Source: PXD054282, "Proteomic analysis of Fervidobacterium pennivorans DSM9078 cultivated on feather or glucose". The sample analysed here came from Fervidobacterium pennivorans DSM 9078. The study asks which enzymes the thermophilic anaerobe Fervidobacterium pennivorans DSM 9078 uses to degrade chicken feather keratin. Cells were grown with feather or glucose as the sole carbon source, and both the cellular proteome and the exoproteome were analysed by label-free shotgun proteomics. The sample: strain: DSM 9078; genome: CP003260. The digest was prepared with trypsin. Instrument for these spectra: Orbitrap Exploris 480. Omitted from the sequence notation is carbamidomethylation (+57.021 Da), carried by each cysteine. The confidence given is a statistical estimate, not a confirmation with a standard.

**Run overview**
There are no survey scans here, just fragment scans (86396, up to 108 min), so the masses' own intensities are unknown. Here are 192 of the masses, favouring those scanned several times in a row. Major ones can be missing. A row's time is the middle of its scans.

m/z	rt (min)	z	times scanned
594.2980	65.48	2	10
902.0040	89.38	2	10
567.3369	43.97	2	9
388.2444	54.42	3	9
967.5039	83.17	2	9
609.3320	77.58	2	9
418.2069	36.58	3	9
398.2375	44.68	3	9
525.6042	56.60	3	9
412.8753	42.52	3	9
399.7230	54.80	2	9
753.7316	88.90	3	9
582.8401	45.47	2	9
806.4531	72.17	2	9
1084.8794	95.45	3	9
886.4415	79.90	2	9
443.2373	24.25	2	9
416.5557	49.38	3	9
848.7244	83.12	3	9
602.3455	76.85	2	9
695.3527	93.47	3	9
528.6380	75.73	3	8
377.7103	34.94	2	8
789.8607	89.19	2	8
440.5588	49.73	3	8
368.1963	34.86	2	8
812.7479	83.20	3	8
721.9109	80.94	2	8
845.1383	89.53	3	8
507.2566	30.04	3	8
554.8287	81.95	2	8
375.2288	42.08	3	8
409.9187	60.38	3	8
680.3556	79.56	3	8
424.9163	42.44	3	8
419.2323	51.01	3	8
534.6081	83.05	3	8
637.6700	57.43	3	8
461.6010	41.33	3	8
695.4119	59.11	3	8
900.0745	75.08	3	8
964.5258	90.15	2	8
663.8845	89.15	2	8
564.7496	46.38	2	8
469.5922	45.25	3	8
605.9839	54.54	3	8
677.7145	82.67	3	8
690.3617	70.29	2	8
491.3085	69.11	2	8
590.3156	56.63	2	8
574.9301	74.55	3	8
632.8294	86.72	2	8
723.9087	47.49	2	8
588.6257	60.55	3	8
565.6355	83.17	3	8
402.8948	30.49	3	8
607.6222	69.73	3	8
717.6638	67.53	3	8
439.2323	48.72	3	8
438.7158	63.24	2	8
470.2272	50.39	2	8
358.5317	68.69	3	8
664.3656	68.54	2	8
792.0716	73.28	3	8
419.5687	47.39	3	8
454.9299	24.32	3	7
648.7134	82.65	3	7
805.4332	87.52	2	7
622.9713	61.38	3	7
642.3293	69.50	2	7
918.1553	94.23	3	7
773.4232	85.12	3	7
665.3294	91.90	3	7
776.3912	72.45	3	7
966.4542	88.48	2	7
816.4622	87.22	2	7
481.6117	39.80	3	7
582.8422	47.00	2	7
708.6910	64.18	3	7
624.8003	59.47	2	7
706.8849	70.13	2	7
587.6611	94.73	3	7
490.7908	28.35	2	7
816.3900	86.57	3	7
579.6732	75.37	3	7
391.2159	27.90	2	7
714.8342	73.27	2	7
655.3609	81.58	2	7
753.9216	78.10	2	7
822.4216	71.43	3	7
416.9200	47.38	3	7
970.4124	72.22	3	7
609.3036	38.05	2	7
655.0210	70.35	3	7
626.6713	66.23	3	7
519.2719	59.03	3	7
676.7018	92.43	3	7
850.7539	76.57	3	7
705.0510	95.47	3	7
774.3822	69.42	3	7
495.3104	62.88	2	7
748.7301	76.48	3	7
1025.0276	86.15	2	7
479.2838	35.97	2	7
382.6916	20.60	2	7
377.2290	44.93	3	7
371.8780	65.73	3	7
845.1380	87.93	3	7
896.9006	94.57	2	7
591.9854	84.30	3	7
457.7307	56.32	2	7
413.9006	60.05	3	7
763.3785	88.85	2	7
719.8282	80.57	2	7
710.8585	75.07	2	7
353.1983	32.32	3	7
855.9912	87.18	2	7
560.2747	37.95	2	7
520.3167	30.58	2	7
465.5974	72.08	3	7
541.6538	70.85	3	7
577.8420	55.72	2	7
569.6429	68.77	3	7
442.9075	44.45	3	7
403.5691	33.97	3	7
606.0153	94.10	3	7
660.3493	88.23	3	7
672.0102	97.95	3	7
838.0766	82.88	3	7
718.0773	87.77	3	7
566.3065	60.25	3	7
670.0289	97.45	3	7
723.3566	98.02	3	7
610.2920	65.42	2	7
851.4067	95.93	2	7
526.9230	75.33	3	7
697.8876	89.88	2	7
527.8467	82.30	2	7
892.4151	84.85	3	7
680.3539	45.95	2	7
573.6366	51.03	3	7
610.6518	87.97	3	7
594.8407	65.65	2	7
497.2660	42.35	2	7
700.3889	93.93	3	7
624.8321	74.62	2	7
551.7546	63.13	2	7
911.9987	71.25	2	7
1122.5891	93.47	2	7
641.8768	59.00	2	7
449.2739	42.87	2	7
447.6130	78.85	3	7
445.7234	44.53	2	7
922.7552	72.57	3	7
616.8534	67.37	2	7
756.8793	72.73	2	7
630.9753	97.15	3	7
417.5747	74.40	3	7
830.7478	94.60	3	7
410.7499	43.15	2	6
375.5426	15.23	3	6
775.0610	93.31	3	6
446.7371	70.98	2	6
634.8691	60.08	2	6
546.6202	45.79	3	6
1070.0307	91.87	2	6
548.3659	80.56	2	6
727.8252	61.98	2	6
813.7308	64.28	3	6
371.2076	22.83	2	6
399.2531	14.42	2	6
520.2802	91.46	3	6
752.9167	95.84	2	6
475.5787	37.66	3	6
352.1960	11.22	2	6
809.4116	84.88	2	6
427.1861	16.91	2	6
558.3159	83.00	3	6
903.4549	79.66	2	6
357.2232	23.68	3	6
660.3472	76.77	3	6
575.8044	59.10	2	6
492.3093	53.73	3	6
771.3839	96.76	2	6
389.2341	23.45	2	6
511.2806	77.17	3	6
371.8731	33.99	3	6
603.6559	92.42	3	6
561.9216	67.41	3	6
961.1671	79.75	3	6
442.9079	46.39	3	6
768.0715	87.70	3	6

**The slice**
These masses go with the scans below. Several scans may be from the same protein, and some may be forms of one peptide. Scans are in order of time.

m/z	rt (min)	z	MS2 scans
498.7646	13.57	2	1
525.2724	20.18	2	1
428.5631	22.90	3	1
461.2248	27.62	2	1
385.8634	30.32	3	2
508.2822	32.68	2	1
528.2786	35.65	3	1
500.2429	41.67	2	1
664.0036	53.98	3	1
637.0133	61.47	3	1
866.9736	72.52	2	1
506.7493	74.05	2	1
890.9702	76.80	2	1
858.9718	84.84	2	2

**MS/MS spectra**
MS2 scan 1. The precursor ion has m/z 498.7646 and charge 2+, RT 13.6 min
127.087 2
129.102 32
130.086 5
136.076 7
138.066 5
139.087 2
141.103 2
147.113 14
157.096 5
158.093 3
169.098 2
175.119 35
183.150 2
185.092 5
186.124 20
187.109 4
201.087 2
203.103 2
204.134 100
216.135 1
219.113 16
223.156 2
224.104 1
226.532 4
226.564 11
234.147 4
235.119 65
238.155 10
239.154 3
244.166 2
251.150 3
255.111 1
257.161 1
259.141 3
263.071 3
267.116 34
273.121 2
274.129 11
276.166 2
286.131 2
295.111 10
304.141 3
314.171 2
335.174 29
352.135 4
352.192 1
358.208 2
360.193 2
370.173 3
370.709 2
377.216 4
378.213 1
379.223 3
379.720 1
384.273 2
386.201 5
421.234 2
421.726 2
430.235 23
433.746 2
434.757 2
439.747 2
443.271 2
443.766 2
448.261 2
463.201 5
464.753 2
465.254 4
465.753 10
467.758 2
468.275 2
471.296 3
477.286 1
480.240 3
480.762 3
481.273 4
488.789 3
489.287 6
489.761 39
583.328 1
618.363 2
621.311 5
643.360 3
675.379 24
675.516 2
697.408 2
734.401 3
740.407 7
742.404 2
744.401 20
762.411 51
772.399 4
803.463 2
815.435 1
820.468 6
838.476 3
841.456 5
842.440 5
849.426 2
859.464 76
Matched peaks: 157.096 int(PS-CO), 158.093 y1-NH3, 175.119 y1, 185.092 int(PS), 203.103 int(TT), 235.119 b2, 255.111 int(SGQ-H2O), 259.141 y2-NH3, 273.121 int(SGQ), 276.166 y2, 304.141 b3-H2O, 370.173 int(PSGQ), 377.216 y3, 386.201 int(SGQI), 421.234 y8-H2O^2+, 421.726 y8-NH3^2+, 430.235 y8^2+, 489.761 prec-H2O^2+, 618.363 y5, 675.379 y6, 744.401 y7-H2O, 762.411 y7, 841.456 y8-H2O, 842.440 y8-NH3, 859.464 y8
Candidate: HPSGQITTR (confident, 99%)

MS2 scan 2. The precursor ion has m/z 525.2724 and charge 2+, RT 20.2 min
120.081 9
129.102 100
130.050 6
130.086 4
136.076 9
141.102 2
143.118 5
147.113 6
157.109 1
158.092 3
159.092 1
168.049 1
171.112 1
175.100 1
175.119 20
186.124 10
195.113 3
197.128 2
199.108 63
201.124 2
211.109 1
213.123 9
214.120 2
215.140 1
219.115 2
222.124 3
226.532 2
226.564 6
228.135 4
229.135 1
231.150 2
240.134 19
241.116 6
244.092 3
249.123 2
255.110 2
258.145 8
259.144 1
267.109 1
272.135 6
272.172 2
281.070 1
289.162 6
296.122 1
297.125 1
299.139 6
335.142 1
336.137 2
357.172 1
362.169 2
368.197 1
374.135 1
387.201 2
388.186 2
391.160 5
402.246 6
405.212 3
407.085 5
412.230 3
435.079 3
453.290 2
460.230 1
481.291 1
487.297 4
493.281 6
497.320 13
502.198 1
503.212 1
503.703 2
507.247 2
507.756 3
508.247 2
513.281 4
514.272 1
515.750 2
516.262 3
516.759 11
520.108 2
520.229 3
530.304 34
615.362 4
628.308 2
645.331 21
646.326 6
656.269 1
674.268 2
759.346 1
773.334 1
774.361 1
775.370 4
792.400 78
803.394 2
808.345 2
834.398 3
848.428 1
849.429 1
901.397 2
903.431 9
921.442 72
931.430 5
Matched peaks: 120.081 immonium F, 157.109 y1-H2O, 158.092 y1-NH3, 175.119 y1, 228.135 int(IN), 240.134 b2-H2O, 241.116 b2-NH3, 244.092 int(DQ), 258.145 b2, 272.135 y2-NH3, 289.162 y2, 387.201 b3-H2O, 388.186 b3-NH3, 391.160 int(FDQ), 402.246 y3, 405.212 b3, 503.212 b4-NH3, 513.281 y4-NH3, 516.262 prec-H2O^2+, 516.759 prec-NH3^2+, 530.304 y4, 628.308 y5-NH3, 645.331 y5, 775.370 y6-NH3, 792.400 y6, 903.431 y7-H2O, 921.442 y7
Candidate: KEFDQINR (confident, 99%)

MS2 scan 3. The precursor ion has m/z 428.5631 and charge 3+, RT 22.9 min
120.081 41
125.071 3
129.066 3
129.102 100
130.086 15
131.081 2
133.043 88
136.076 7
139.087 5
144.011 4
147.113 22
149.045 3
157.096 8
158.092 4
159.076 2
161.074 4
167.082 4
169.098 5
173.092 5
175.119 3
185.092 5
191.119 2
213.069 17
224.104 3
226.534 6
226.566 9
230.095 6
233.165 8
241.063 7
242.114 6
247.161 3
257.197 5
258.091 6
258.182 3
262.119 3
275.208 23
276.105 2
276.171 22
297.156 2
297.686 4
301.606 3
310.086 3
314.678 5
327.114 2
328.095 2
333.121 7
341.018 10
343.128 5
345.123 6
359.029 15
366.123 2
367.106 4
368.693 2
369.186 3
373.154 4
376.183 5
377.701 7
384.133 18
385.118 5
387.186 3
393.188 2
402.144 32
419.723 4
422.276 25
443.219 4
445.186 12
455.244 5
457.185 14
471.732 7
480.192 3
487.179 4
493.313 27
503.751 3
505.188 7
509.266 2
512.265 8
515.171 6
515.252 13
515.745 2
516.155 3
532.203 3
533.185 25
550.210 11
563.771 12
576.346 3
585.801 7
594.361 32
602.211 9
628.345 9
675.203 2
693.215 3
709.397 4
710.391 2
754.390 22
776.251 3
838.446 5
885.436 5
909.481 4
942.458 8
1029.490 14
Matched peaks: 120.081 immonium F, 129.102 y1-H2O, 130.086 y1-NH3, 136.076 immonium Y, 147.113 y1, 233.165 a2, 297.686 y4^2+, 419.723 y6^2+, 455.244 y7^2+, 503.751 y8-NH3^2+, 512.265 y8^2+, 585.801 y9^2+, 594.361 y4, 709.397 y5, 838.446 y6, 909.481 y7
Candidate: LFNAEDYKRK (probable, 85%) or LFNAEDYRKK (unlikely, 15%)
Looks chimeric with: CPSGMCTAFKK (3+), giving 258.091 b2, 275.208 y2, 345.123 b3, 402.144 b4, 422.276 y3, 493.313 y4, 533.185 b5, 693.215 b6, 754.390 y6, 885.436 y7, 942.458 y8, 1029.490 y9

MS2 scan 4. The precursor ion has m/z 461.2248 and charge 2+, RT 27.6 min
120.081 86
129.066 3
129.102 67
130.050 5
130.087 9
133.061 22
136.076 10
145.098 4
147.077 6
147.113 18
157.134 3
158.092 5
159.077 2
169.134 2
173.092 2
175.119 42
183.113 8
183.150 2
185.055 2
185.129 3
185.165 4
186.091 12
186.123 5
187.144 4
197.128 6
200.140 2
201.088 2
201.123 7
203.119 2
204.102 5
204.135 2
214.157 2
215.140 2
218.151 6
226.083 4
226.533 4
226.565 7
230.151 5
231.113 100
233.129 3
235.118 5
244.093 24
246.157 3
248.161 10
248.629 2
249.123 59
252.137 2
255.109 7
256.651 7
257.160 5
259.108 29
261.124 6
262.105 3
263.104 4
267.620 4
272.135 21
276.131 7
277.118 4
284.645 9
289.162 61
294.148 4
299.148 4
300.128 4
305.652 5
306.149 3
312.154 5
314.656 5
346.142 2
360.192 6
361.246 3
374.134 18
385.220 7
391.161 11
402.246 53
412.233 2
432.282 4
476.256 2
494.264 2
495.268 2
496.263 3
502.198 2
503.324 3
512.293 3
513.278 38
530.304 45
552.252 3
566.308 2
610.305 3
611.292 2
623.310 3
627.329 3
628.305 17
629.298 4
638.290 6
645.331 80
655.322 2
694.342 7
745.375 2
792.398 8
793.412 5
Against scan 2, this peptide measures about 128.10 Da lighter. Recurring here: that scan's y1, y2, y3, y4, y5 and y6. Shifted by that mass: scan 2's b3 to 277.118 (b2 here).
Matched peaks: 120.081 immonium F, 158.092 y1-NH3, 175.119 y1, 244.093 int(DQ), 249.123 a2, 259.108 b2-H2O, 263.104 int(FD), 272.135 y2-NH3, 277.118 b2, 289.162 y2, 314.656 y5-NH3^2+, 374.134 b3-H2O, 385.220 y3-NH3, 391.161 int(FDQ), 402.246 y3, 502.198 b4-H2O, 512.293 y4-H2O, 513.278 y4-NH3, 530.304 y4, 628.305 y5-NH3, 645.331 y5, 792.398 y6
Candidate: EFDQINR (confident, 99%)

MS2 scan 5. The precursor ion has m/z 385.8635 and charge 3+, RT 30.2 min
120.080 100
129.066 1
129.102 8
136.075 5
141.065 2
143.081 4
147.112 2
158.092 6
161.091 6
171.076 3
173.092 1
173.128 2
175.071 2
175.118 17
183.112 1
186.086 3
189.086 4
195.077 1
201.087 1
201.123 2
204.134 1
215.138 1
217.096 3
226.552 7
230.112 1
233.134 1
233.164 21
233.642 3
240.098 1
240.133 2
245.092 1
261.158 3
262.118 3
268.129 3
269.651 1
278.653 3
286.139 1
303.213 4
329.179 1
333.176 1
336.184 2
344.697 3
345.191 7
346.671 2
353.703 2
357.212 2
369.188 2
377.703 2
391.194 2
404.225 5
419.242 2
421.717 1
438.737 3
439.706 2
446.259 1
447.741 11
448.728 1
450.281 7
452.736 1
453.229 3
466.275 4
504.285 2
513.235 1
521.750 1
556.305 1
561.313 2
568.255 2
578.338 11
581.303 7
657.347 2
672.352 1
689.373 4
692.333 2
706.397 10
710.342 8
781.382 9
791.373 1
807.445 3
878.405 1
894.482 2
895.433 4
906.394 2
Relative to scan 3, the neutral mass is about 128.10 Da lighter. Shifted by that mass, divided by the ion's charge: that scan's y4 to 466.275 (y3 here), y4^2+ to 233.642 (y3^2+ here), y5 to 581.303 (y4 here), y6 to 710.342 (y5 here), y7 to 781.382 (y6 here).
Matched peaks: 120.080 immonium F, 136.075 immonium Y, 158.092 y1-NH3, 173.092 int(AE-CO), 175.118 y1, 186.086 int(NA), 201.087 int(AE), 233.164 a2, 233.642 y3^2+, 261.158 b2, 262.118 int(FN), 303.213 y2, 346.671 y5-H2O^2+, 391.194 y6^2+, 439.706 y7-NH3^2+, 466.275 y3, 513.235 y8-NH3^2+, 521.750 y8^2+, 581.303 y4, 692.333 y5-H2O, 710.342 y5, 781.382 y6, 878.405 y7-NH3
Candidate: LFNAEDYKR (confident, 99%)
Looks chimeric with: FLSTQQFKR (3+), giving 450.281 y3, 578.338 y4, 706.397 y5, 807.445 y6, 894.482 y7

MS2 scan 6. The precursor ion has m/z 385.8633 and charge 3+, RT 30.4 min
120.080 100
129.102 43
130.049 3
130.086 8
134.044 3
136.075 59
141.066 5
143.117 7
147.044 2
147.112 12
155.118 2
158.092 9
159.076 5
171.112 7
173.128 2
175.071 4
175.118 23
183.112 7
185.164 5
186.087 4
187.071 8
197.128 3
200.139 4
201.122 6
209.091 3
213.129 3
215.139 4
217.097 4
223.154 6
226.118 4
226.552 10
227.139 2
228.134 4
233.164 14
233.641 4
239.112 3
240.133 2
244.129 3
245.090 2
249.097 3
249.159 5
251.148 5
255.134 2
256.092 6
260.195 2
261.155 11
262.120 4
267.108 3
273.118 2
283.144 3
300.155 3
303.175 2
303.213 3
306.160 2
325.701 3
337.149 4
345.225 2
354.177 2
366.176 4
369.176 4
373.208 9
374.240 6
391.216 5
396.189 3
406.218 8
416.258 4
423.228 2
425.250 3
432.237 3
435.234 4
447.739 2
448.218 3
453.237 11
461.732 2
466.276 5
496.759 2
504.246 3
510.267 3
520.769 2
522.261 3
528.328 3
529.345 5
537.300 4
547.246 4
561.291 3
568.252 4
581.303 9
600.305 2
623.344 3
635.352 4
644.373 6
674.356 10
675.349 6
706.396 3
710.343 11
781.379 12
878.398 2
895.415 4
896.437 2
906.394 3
The same precursor as scan 5 and at about the same time. Shared peaks include scan 5's b2, y1, y2, y3, y3^2+, y4, y5 and y6.
Matched peaks: 120.080 immonium F, 136.075 immonium Y, 158.092 y1-NH3, 175.118 y1, 186.087 int(NA), 233.164 a2, 233.641 y3^2+, 261.155 b2, 262.120 int(FN), 303.213 y2, 448.218 y7^2+, 466.276 y3, 581.303 y4, 710.343 y5, 781.379 y6, 878.398 y7-NH3, 895.415 y7
Candidate: LFNAEDYKR (confident, 99%)

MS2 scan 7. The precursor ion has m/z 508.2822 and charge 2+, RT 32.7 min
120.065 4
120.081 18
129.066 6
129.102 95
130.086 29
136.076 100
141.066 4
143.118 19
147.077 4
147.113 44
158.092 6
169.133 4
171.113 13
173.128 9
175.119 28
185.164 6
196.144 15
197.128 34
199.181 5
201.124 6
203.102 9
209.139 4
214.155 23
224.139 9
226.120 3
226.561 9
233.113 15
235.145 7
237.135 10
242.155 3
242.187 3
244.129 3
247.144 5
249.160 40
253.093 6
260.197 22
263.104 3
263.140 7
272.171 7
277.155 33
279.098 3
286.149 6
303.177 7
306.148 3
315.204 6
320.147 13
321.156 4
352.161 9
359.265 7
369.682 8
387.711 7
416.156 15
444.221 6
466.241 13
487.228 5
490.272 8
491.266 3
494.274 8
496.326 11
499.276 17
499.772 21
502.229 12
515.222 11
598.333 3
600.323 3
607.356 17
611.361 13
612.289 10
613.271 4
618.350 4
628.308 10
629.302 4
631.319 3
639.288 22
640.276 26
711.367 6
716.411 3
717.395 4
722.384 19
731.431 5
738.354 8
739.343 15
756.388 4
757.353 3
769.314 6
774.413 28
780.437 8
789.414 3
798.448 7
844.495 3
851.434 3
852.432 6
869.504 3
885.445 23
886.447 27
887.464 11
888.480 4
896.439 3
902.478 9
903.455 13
Matched peaks: 129.102 y1-H2O, 130.086 y1-NH3, 136.076 immonium Y, 147.113 y1, 214.155 a2, 224.139 b2-H2O, 242.187 y2-H2O, 260.197 y2, 320.147 b5-H2O^2+, 352.161 int(DHV), 359.265 y3, 369.682 b6-H2O^2+, 387.711 y6^2+, 416.156 int(YDH), 496.326 y4, 499.276 prec-H2O^2+, 499.772 prec-NH3^2+, 502.229 b4-H2O, 515.222 int(YDHV), 639.288 b5-H2O, 640.276 b5-NH3, 738.354 b6-H2O, 739.343 b6-NH3, 774.413 y6, 851.434 b7-H2O, 852.432 b7-NH3
Candidate: QLYDHVLK (confident, 99%)

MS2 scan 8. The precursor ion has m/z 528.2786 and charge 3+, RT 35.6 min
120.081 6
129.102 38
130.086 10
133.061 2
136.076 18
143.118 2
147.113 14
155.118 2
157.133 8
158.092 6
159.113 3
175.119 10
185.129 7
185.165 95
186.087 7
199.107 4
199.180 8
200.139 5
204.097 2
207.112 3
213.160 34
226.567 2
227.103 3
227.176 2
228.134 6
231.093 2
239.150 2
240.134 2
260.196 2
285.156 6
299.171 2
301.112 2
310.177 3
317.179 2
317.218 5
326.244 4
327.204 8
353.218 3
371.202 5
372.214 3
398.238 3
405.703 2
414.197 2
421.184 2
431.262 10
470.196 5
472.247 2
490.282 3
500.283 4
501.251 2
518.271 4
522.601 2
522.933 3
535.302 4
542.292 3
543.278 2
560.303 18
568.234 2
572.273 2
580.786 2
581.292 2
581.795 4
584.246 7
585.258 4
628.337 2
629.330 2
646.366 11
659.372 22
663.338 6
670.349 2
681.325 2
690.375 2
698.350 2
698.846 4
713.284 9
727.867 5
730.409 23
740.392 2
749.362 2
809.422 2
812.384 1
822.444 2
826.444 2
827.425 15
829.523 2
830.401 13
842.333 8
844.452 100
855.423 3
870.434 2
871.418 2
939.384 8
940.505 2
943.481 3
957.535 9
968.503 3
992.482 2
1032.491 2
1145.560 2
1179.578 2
Matched peaks: 120.081 immonium F, 129.102 y1-H2O, 130.086 y1-NH3, 136.076 immonium Y, 147.113 y1, 240.134 b2-H2O, 310.177 y2, 522.601 prec-NH3^3+, 522.933 prec-NH3^3+ isotope, 572.273 b9-NH3^2+, 580.786 b9^2+, 581.292 y9-NH3^2+, 663.338 y10^2+, 727.867 y11^2+, 822.444 y6
Candidate: KEFDQINRELYK (probable, 90%)
Looks chimeric with: VINAVENGLK (2+), giving 213.160 b2, 260.196 y2, 317.218 y3, 327.204 b3, 398.238 b4, 431.262 y4, 560.303 y5, 659.372 y6, 730.409 y7, 740.392 b7, 844.452 y8, 957.535 y9

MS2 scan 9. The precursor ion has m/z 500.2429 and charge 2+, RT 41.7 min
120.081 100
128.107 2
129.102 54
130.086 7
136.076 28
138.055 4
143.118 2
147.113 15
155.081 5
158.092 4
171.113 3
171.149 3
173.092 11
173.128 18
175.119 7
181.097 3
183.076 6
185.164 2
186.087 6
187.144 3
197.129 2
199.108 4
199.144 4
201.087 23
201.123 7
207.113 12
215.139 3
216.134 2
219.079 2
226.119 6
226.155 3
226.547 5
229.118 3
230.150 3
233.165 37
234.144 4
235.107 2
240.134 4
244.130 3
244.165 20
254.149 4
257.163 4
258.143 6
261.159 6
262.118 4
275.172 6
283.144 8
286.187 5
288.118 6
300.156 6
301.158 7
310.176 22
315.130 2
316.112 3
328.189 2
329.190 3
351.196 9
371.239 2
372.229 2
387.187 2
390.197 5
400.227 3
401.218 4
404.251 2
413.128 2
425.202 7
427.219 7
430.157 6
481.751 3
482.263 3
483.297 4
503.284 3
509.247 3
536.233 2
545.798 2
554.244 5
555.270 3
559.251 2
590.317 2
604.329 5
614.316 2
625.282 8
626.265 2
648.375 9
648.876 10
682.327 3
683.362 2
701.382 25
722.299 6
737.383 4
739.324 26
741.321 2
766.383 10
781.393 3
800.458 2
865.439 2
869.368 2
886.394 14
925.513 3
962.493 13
Relative to scan 6, this peptide measures about 156.10 Da lighter. Recurring here: that scan's b2. Moved by the same mass: that scan's y2 to 147.113 (y1 here), y3 to 310.176 (y2 here), y4 to 425.202 (y3 here), y5 to 554.244 (y4 here), y6 to 625.282 (y5 here).
Matched peaks: 120.081 immonium F, 129.102 y1-H2O, 130.086 y1-NH3, 136.076 immonium Y, 147.113 y1, 233.165 a2, 261.159 b2, 310.176 y2, 315.130 int(NAE), 316.112 int(AED), 425.202 y3, 430.157 int(NAED), 536.233 y4-H2O, 554.244 y4, 625.282 y5, 722.299 y6-NH3, 739.324 y6, 869.368 y7-NH3, 886.394 y7
Candidate: LFNAEDYK (confident, 99%)

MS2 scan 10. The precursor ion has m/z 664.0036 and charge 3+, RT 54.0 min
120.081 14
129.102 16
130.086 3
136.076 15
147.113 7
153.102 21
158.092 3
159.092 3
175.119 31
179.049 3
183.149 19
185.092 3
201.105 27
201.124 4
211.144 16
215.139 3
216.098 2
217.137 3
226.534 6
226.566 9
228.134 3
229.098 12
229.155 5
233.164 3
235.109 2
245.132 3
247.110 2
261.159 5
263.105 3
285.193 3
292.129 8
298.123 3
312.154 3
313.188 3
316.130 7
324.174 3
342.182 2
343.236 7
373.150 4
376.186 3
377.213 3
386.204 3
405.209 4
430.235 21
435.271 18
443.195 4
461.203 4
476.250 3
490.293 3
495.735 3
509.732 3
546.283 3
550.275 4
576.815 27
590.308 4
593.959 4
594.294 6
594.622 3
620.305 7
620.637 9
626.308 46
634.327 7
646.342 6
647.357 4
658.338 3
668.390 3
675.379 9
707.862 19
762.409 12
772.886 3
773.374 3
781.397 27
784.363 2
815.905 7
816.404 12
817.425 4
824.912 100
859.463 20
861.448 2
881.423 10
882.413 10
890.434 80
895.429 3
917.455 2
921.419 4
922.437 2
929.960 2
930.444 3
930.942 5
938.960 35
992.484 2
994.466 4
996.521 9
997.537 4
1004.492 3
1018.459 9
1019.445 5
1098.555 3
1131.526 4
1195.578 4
Relative to scan 1, this peptide measures about 993.47 Da heavier. Recurring here: scan 1's y1, y3, y6, y7, y8 and y8^2+.
Matched peaks: 120.081 immonium F, 158.092 y1-NH3, 175.119 y1, 183.149 a2, 185.092 int(PS), 201.105 int(PM-CO), 211.144 b2, 215.139 int(IT), 229.098 int(PM), 235.109 int(SF), 298.123 int(PMS-H2O), 316.130 int(PMS), 324.174 b3-H2O, 342.182 b3, 377.213 y3, 386.204 int(SGQI), 430.235 y8^2+, 490.293 y4, 550.275 y14^3+, 576.815 y10^2+, 593.959 y15^3+, 594.294 y15^3+ isotope, 626.308 y16^3+, 634.327 y11^2+, 675.379 y6, 707.862 y12^2+, 762.409 y7, 772.886 y13-NH3^2+, 781.397 y13^2+, 815.905 y14-H2O^2+, 816.404 y14-NH3^2+, 824.912 y14^2+, 859.463 y8, 881.423 y15-H2O^2+, 890.434 y15^2+, 929.960 y16-H2O^2+, 930.444 y16-NH3^2+, 930.942 y16-NH3^2+ isotope, 938.960 y16^2+, 996.521 y9
Candidate: LPMSFFDRHPSGQITTR (confident, 99%)

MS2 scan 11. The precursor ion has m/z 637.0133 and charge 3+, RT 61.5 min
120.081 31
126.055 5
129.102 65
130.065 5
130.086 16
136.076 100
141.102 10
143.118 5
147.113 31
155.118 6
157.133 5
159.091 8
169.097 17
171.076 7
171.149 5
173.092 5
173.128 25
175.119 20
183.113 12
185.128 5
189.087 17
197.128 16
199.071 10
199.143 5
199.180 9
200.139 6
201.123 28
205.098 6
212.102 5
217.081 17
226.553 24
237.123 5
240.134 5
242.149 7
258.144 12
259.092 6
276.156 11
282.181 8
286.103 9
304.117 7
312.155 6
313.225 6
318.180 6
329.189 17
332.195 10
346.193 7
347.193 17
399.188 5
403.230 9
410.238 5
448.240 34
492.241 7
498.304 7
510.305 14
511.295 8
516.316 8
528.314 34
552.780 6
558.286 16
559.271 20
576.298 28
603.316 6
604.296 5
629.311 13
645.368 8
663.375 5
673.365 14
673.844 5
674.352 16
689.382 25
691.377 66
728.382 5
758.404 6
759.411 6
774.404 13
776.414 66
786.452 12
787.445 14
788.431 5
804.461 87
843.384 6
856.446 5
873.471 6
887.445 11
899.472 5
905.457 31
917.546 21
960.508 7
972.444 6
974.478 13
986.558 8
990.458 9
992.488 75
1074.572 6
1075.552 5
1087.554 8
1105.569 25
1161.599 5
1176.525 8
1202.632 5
Matched peaks: 129.102 y1-H2O, 130.086 y1-NH3, 136.076 immonium Y, 147.113 y1, 157.133 int(AI-CO), 173.092 int(TA), 173.128 int(LS-CO), 183.113 b2-NH3, 185.128 int(AI), 189.087 int(SE-CO), 199.071 int(SE-H2O), 200.139 b2, 201.123 int(LS), 217.081 int(SE), 242.149 int(LQ), 258.144 y2-H2O, 276.156 y2, 286.103 int(SES-H2O), 304.117 int(SES), 313.225 b3, 346.193 b6^2+, 347.193 y3, 410.238 b4-NH3, 448.240 y4, 492.241 int(INTY), 510.305 b5-H2O, 528.314 b5, 558.286 y5-H2O, 559.271 y5-NH3, 576.298 y5, 673.365 b6-H2O, 674.352 b6-NH3, 689.382 y6, 691.377 b6, 758.404 y7-H2O, 776.414 y7, 786.452 b7-H2O, 804.461 b7, 887.445 y8-H2O, 905.457 y8, 917.546 b8, 974.478 y9-H2O, 986.558 b9-H2O, 992.488 y9, 1087.554 y10-H2O, 1105.569 y10, 1202.632 b11-H2O
Candidate: KAINTYILSESLQTAEK (confident, 99%)

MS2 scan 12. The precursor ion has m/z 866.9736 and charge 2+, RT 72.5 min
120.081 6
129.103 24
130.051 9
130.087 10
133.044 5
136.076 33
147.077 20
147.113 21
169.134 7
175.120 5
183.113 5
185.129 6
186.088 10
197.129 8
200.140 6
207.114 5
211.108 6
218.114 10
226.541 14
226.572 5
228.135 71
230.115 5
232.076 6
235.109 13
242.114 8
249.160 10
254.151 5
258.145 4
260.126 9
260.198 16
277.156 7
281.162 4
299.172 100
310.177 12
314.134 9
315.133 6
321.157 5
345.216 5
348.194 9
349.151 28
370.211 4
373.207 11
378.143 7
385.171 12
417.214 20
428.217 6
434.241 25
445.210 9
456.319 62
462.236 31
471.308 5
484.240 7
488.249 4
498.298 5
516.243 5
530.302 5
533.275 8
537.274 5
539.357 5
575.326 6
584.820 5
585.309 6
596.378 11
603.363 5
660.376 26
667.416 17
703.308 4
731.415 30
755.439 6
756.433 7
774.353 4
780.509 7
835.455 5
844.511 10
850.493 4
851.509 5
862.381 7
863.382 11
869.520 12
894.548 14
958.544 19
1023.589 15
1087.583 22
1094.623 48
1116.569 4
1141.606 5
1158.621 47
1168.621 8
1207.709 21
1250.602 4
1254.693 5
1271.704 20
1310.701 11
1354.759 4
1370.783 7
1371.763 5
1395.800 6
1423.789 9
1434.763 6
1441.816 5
Matched peaks: 129.103 y1-H2O, 130.087 y1-NH3, 136.076 immonium Y, 147.113 y1, 169.134 int(PV-CO), 185.129 int(IA), 186.088 int(NA), 197.129 int(PV), 200.140 a2, 207.114 int(AY-CO), 211.108 b2-NH3, 228.135 b2, 235.109 int(AY), 249.160 int(YI-CO), 260.198 y2, 277.156 int(YI), 281.162 b3-H2O, 299.172 b3, 315.133 int(AEN), 348.194 int(AYI), 349.151 int(NAY), 428.217 int(IAEN), 434.241 a4, 445.210 b4-NH3, 456.319 y4, 462.236 b4, 539.357 y5-CH4SO, 575.326 b5, 596.378 y6-CH4SO, 660.376 y6, 667.416 y7-CH4SO, 731.415 y7, 894.548 y9-CH4SO, 958.544 y9, 1023.589 y10-CH4SO, 1087.583 y10, 1094.623 y11-CH4SO, 1158.621 y11, 1207.709 y12-CH4SO, 1271.704 y12, 1434.763 y13, 1441.816 y14-CH4SO
Candidate: INAYIAENLAGM(ox)PVIK (probable, 90%)

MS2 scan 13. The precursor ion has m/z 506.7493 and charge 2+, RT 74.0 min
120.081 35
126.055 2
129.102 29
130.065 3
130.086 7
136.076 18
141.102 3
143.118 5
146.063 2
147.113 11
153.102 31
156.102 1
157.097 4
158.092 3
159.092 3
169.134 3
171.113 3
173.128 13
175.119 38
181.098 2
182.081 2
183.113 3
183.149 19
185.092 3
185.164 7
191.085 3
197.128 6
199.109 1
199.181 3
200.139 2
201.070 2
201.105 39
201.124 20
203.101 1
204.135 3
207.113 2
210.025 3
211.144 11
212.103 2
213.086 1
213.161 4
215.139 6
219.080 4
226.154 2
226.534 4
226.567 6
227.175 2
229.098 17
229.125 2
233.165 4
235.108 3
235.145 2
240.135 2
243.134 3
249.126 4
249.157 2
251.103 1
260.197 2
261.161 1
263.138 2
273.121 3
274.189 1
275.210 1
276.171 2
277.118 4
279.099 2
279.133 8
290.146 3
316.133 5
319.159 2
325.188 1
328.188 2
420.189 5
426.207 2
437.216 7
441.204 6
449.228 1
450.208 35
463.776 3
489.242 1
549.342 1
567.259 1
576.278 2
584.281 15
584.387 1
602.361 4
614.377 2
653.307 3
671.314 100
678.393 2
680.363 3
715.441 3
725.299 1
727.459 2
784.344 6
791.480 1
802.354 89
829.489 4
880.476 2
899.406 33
Against scan 10, this peptide measures about 977.50 Da lighter. Shared peaks include scan 10's b2 and y1. Moved by the same mass, divided by the ion's charge: scan 10's y16^2+ to 450.208 (y7^2+ here).
Matched peaks: 120.081 immonium F, 158.092 y1-NH3, 175.119 y1, 183.149 a2, 191.085 int(MS-CO), 201.070 int(MS-H2O), 207.113 int(SF-CO), 211.144 b2, 219.080 int(MS), 235.108 int(SF), 273.121 y2-NH3, 290.146 y2, 316.133 int(PMS), 420.189 y3-NH3, 437.216 y3, 441.204 y7-H2O^2+, 450.208 y7^2+, 567.259 y4-NH3, 584.281 y4, 653.307 y5-H2O, 671.314 y5, 725.299 int(PMSFFD), 784.344 y6-H2O, 802.354 y6, 899.406 y7
Candidate: LPMSFFDR (confident, 99%)

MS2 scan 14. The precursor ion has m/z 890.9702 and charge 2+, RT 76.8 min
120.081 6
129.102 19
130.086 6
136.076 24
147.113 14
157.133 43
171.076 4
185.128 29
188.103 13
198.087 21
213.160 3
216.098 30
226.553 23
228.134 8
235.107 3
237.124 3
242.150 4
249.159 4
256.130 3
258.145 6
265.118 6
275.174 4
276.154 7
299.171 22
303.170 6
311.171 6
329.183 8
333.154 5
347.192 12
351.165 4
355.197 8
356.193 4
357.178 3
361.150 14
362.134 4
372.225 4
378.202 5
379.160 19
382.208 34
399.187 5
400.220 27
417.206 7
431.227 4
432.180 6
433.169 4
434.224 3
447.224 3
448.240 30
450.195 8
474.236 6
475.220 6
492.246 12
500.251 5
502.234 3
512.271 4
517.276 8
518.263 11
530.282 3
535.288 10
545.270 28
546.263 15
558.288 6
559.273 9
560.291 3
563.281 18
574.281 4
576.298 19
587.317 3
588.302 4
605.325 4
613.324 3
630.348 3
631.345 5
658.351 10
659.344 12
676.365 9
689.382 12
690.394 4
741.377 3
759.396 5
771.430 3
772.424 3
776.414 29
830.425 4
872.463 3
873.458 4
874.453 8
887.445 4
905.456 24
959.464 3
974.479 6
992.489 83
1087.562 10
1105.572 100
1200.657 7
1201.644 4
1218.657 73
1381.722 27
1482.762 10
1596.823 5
Compared with scan 11, this peptide measures about 128.09 Da lighter. Recurring here: scan 11's y3, y4, y5, y6, y7, y8, y9 and y10. Shifted by that mass: scan 11's b3 to 185.128 (b2 here), b5 to 400.220 (b4 here), b6 to 563.281 (b5 here), b7 to 676.365 (b6 here).
Matched peaks: 129.102 y1-H2O, 130.086 y1-NH3, 136.076 immonium Y, 147.113 y1, 157.133 a2, 185.128 b2, 188.103 int(NT-CO), 198.087 int(NT-H2O), 216.098 int(NT), 228.134 int(IN), 237.124 int(TY-CO), 242.150 int(LQ), 258.145 y2-H2O, 265.118 int(TY), 276.154 y2, 299.171 b3, 329.183 y3-H2O, 347.192 y3, 361.150 int(NTY-H2O), 372.225 a4, 378.202 int(TYI), 379.160 int(NTY), 382.208 b4-H2O, 400.220 b4, 448.240 y4, 492.246 int(INTY), 535.288 a5, 545.270 b5-H2O, 558.288 y5-H2O, 559.273 y5-NH3, 563.281 b5, 576.298 y5, 658.351 b6-H2O, 659.344 b6-NH3, 676.365 b6, 689.382 y6, 772.424 b7-NH3, 776.414 y7, 887.445 y8-H2O, 905.456 y8, 974.479 y9-H2O, 992.489 y9, 1087.562 y10-H2O, 1105.572 y10, 1200.657 y11-H2O, 1218.657 y11, 1381.722 y12, 1482.762 y13, 1596.823 y14
Candidate: AINTYILSESLQTAEK (confident, 99%)

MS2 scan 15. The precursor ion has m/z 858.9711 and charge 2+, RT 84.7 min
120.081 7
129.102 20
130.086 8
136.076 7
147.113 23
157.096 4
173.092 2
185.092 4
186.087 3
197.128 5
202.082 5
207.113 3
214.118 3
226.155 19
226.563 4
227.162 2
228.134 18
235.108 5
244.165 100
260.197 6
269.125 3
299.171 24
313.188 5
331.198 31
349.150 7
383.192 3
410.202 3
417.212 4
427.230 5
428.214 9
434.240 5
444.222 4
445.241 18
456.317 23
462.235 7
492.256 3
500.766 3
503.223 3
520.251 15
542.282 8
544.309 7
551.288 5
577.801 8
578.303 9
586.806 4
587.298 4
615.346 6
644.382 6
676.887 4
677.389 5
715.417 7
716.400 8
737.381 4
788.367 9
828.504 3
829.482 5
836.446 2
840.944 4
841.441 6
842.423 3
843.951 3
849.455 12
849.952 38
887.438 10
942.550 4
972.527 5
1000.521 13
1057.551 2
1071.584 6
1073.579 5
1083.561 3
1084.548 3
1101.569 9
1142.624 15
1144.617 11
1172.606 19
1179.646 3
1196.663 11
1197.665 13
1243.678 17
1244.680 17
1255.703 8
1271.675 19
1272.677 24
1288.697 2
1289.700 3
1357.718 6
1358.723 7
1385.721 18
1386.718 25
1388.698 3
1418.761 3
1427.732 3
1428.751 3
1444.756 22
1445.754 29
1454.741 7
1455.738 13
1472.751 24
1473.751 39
Relative to scan 12, the neutral mass is about 16.01 Da lighter. Shared peaks include scan 12's b2, b3, b4, y1, y2 and y4. Moved by the same mass: scan 12's y6 to 644.382, y7 to 715.417, y9 to 942.550, y10 to 1071.584, y11 to 1142.624.
Matched peaks: 129.102 y1-H2O, 130.086 y1-NH3, 136.076 immonium Y, 147.113 y1, 228.134 b2, 260.197 y2, 299.171 b3, 349.150 int(NAY), 428.214 int(IAEN), 434.240 a4, 444.222 b4-H2O, 456.317 y4, 462.235 b4, 644.382 y6, 715.417 y7, 828.504 y8, 942.550 y9, 1071.584 y10, 1142.624 y11, 1255.703 y12, 1418.761 y13
Candidate: INAYIAENLAGMPVIK (confident, 99%)

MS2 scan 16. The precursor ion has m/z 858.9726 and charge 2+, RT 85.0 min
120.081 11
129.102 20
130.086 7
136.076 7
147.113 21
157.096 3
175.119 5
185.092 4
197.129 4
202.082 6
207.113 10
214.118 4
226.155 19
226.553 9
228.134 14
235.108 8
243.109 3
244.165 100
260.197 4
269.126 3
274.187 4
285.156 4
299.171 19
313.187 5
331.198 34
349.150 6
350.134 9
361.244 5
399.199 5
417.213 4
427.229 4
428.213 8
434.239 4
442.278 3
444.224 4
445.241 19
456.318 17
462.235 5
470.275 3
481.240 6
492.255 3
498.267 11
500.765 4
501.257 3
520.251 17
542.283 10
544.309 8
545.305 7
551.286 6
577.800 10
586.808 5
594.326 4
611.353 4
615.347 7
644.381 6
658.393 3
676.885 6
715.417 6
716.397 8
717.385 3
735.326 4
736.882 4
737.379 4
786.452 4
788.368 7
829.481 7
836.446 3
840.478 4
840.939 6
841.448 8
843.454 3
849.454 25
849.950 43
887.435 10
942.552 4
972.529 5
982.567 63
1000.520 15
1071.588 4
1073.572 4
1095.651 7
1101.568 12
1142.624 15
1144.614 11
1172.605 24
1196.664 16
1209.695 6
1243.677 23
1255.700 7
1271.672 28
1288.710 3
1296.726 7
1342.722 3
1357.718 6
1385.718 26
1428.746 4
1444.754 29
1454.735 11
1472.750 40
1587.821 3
The same precursor as scan 15 and at about the same time. The peaks in common include that scan's y2, y4, y6, y7, y9, y10, y11 and y12.
Matched peaks: 129.102 y1-H2O, 130.086 y1-NH3, 136.076 immonium Y, 147.113 y1, 228.134 b2, 260.197 y2, 299.171 b3, 434.239 a4, 444.224 b4-H2O, 456.318 y4, 462.235 b4, 644.381 y6, 715.417 y7, 942.552 y9, 1071.588 y10, 1073.572 b10, 1142.624 y11, 1255.700 y12
Candidate: INAYIAENLAGMPVIK (confident, 99%)

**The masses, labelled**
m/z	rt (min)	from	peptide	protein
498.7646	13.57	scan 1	HPSGQITTR	ABC-type multidrug transport system, ATPase and permease component (H9UCL0)
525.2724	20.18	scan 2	KEFDQINR	ABC-type multidrug transport system, ATPase and permease component (H9UCL0)
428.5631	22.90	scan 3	LFNAEDYKRK	ABC-type multidrug transport system, ATPase and permease component (H9UCL0)
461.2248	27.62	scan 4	EFDQINR	ABC-type multidrug transport system, ATPase and permease component (H9UCL0)
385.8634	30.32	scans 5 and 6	LFNAEDYKR	ABC-type multidrug transport system, ATPase and permease component (H9UCL0)
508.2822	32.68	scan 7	QLYDHVLK	ABC-type multidrug transport system, ATPase and permease component (H9UCL0)
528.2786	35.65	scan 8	KEFDQINRELYK	ABC-type multidrug transport system, ATPase and permease component (H9UCL0)
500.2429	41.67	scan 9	LFNAEDYK	ABC-type multidrug transport system, ATPase and permease component (H9UCL0)
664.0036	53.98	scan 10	LPMSFFDRHPSGQITTR	ABC-type multidrug transport system, ATPase and permease component (H9UCL0)
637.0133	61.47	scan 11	KAINTYILSESLQTAEK	ABC-type multidrug transport system, ATPase and permease component (H9UCL0)
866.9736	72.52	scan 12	INAYIAENLAGM(ox)PVIK	ABC-type multidrug transport system, ATPase and permease component (H9UCL0)
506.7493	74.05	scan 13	LPMSFFDR	ABC-type multidrug transport system, ATPase and permease component (H9UCL0)
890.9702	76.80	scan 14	AINTYILSESLQTAEK	ABC-type multidrug transport system, ATPase and permease component (H9UCL0)
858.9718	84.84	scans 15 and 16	INAYIAENLAGMPVIK	ABC-type multidrug transport system, ATPase and permease component (H9UCL0)

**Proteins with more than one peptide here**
- Scans 1, 2, 3, 4, 5, 6, 7, 8, 9, 10, 11, 12, 13, 14, 15 and 16: 13 peptides of ABC-type multidrug transport system, ATPase and permease component (Ferpe_1153, H9UCL0). These scans cover residues 55-71, 114-138 and 214-250 of its 596 residues.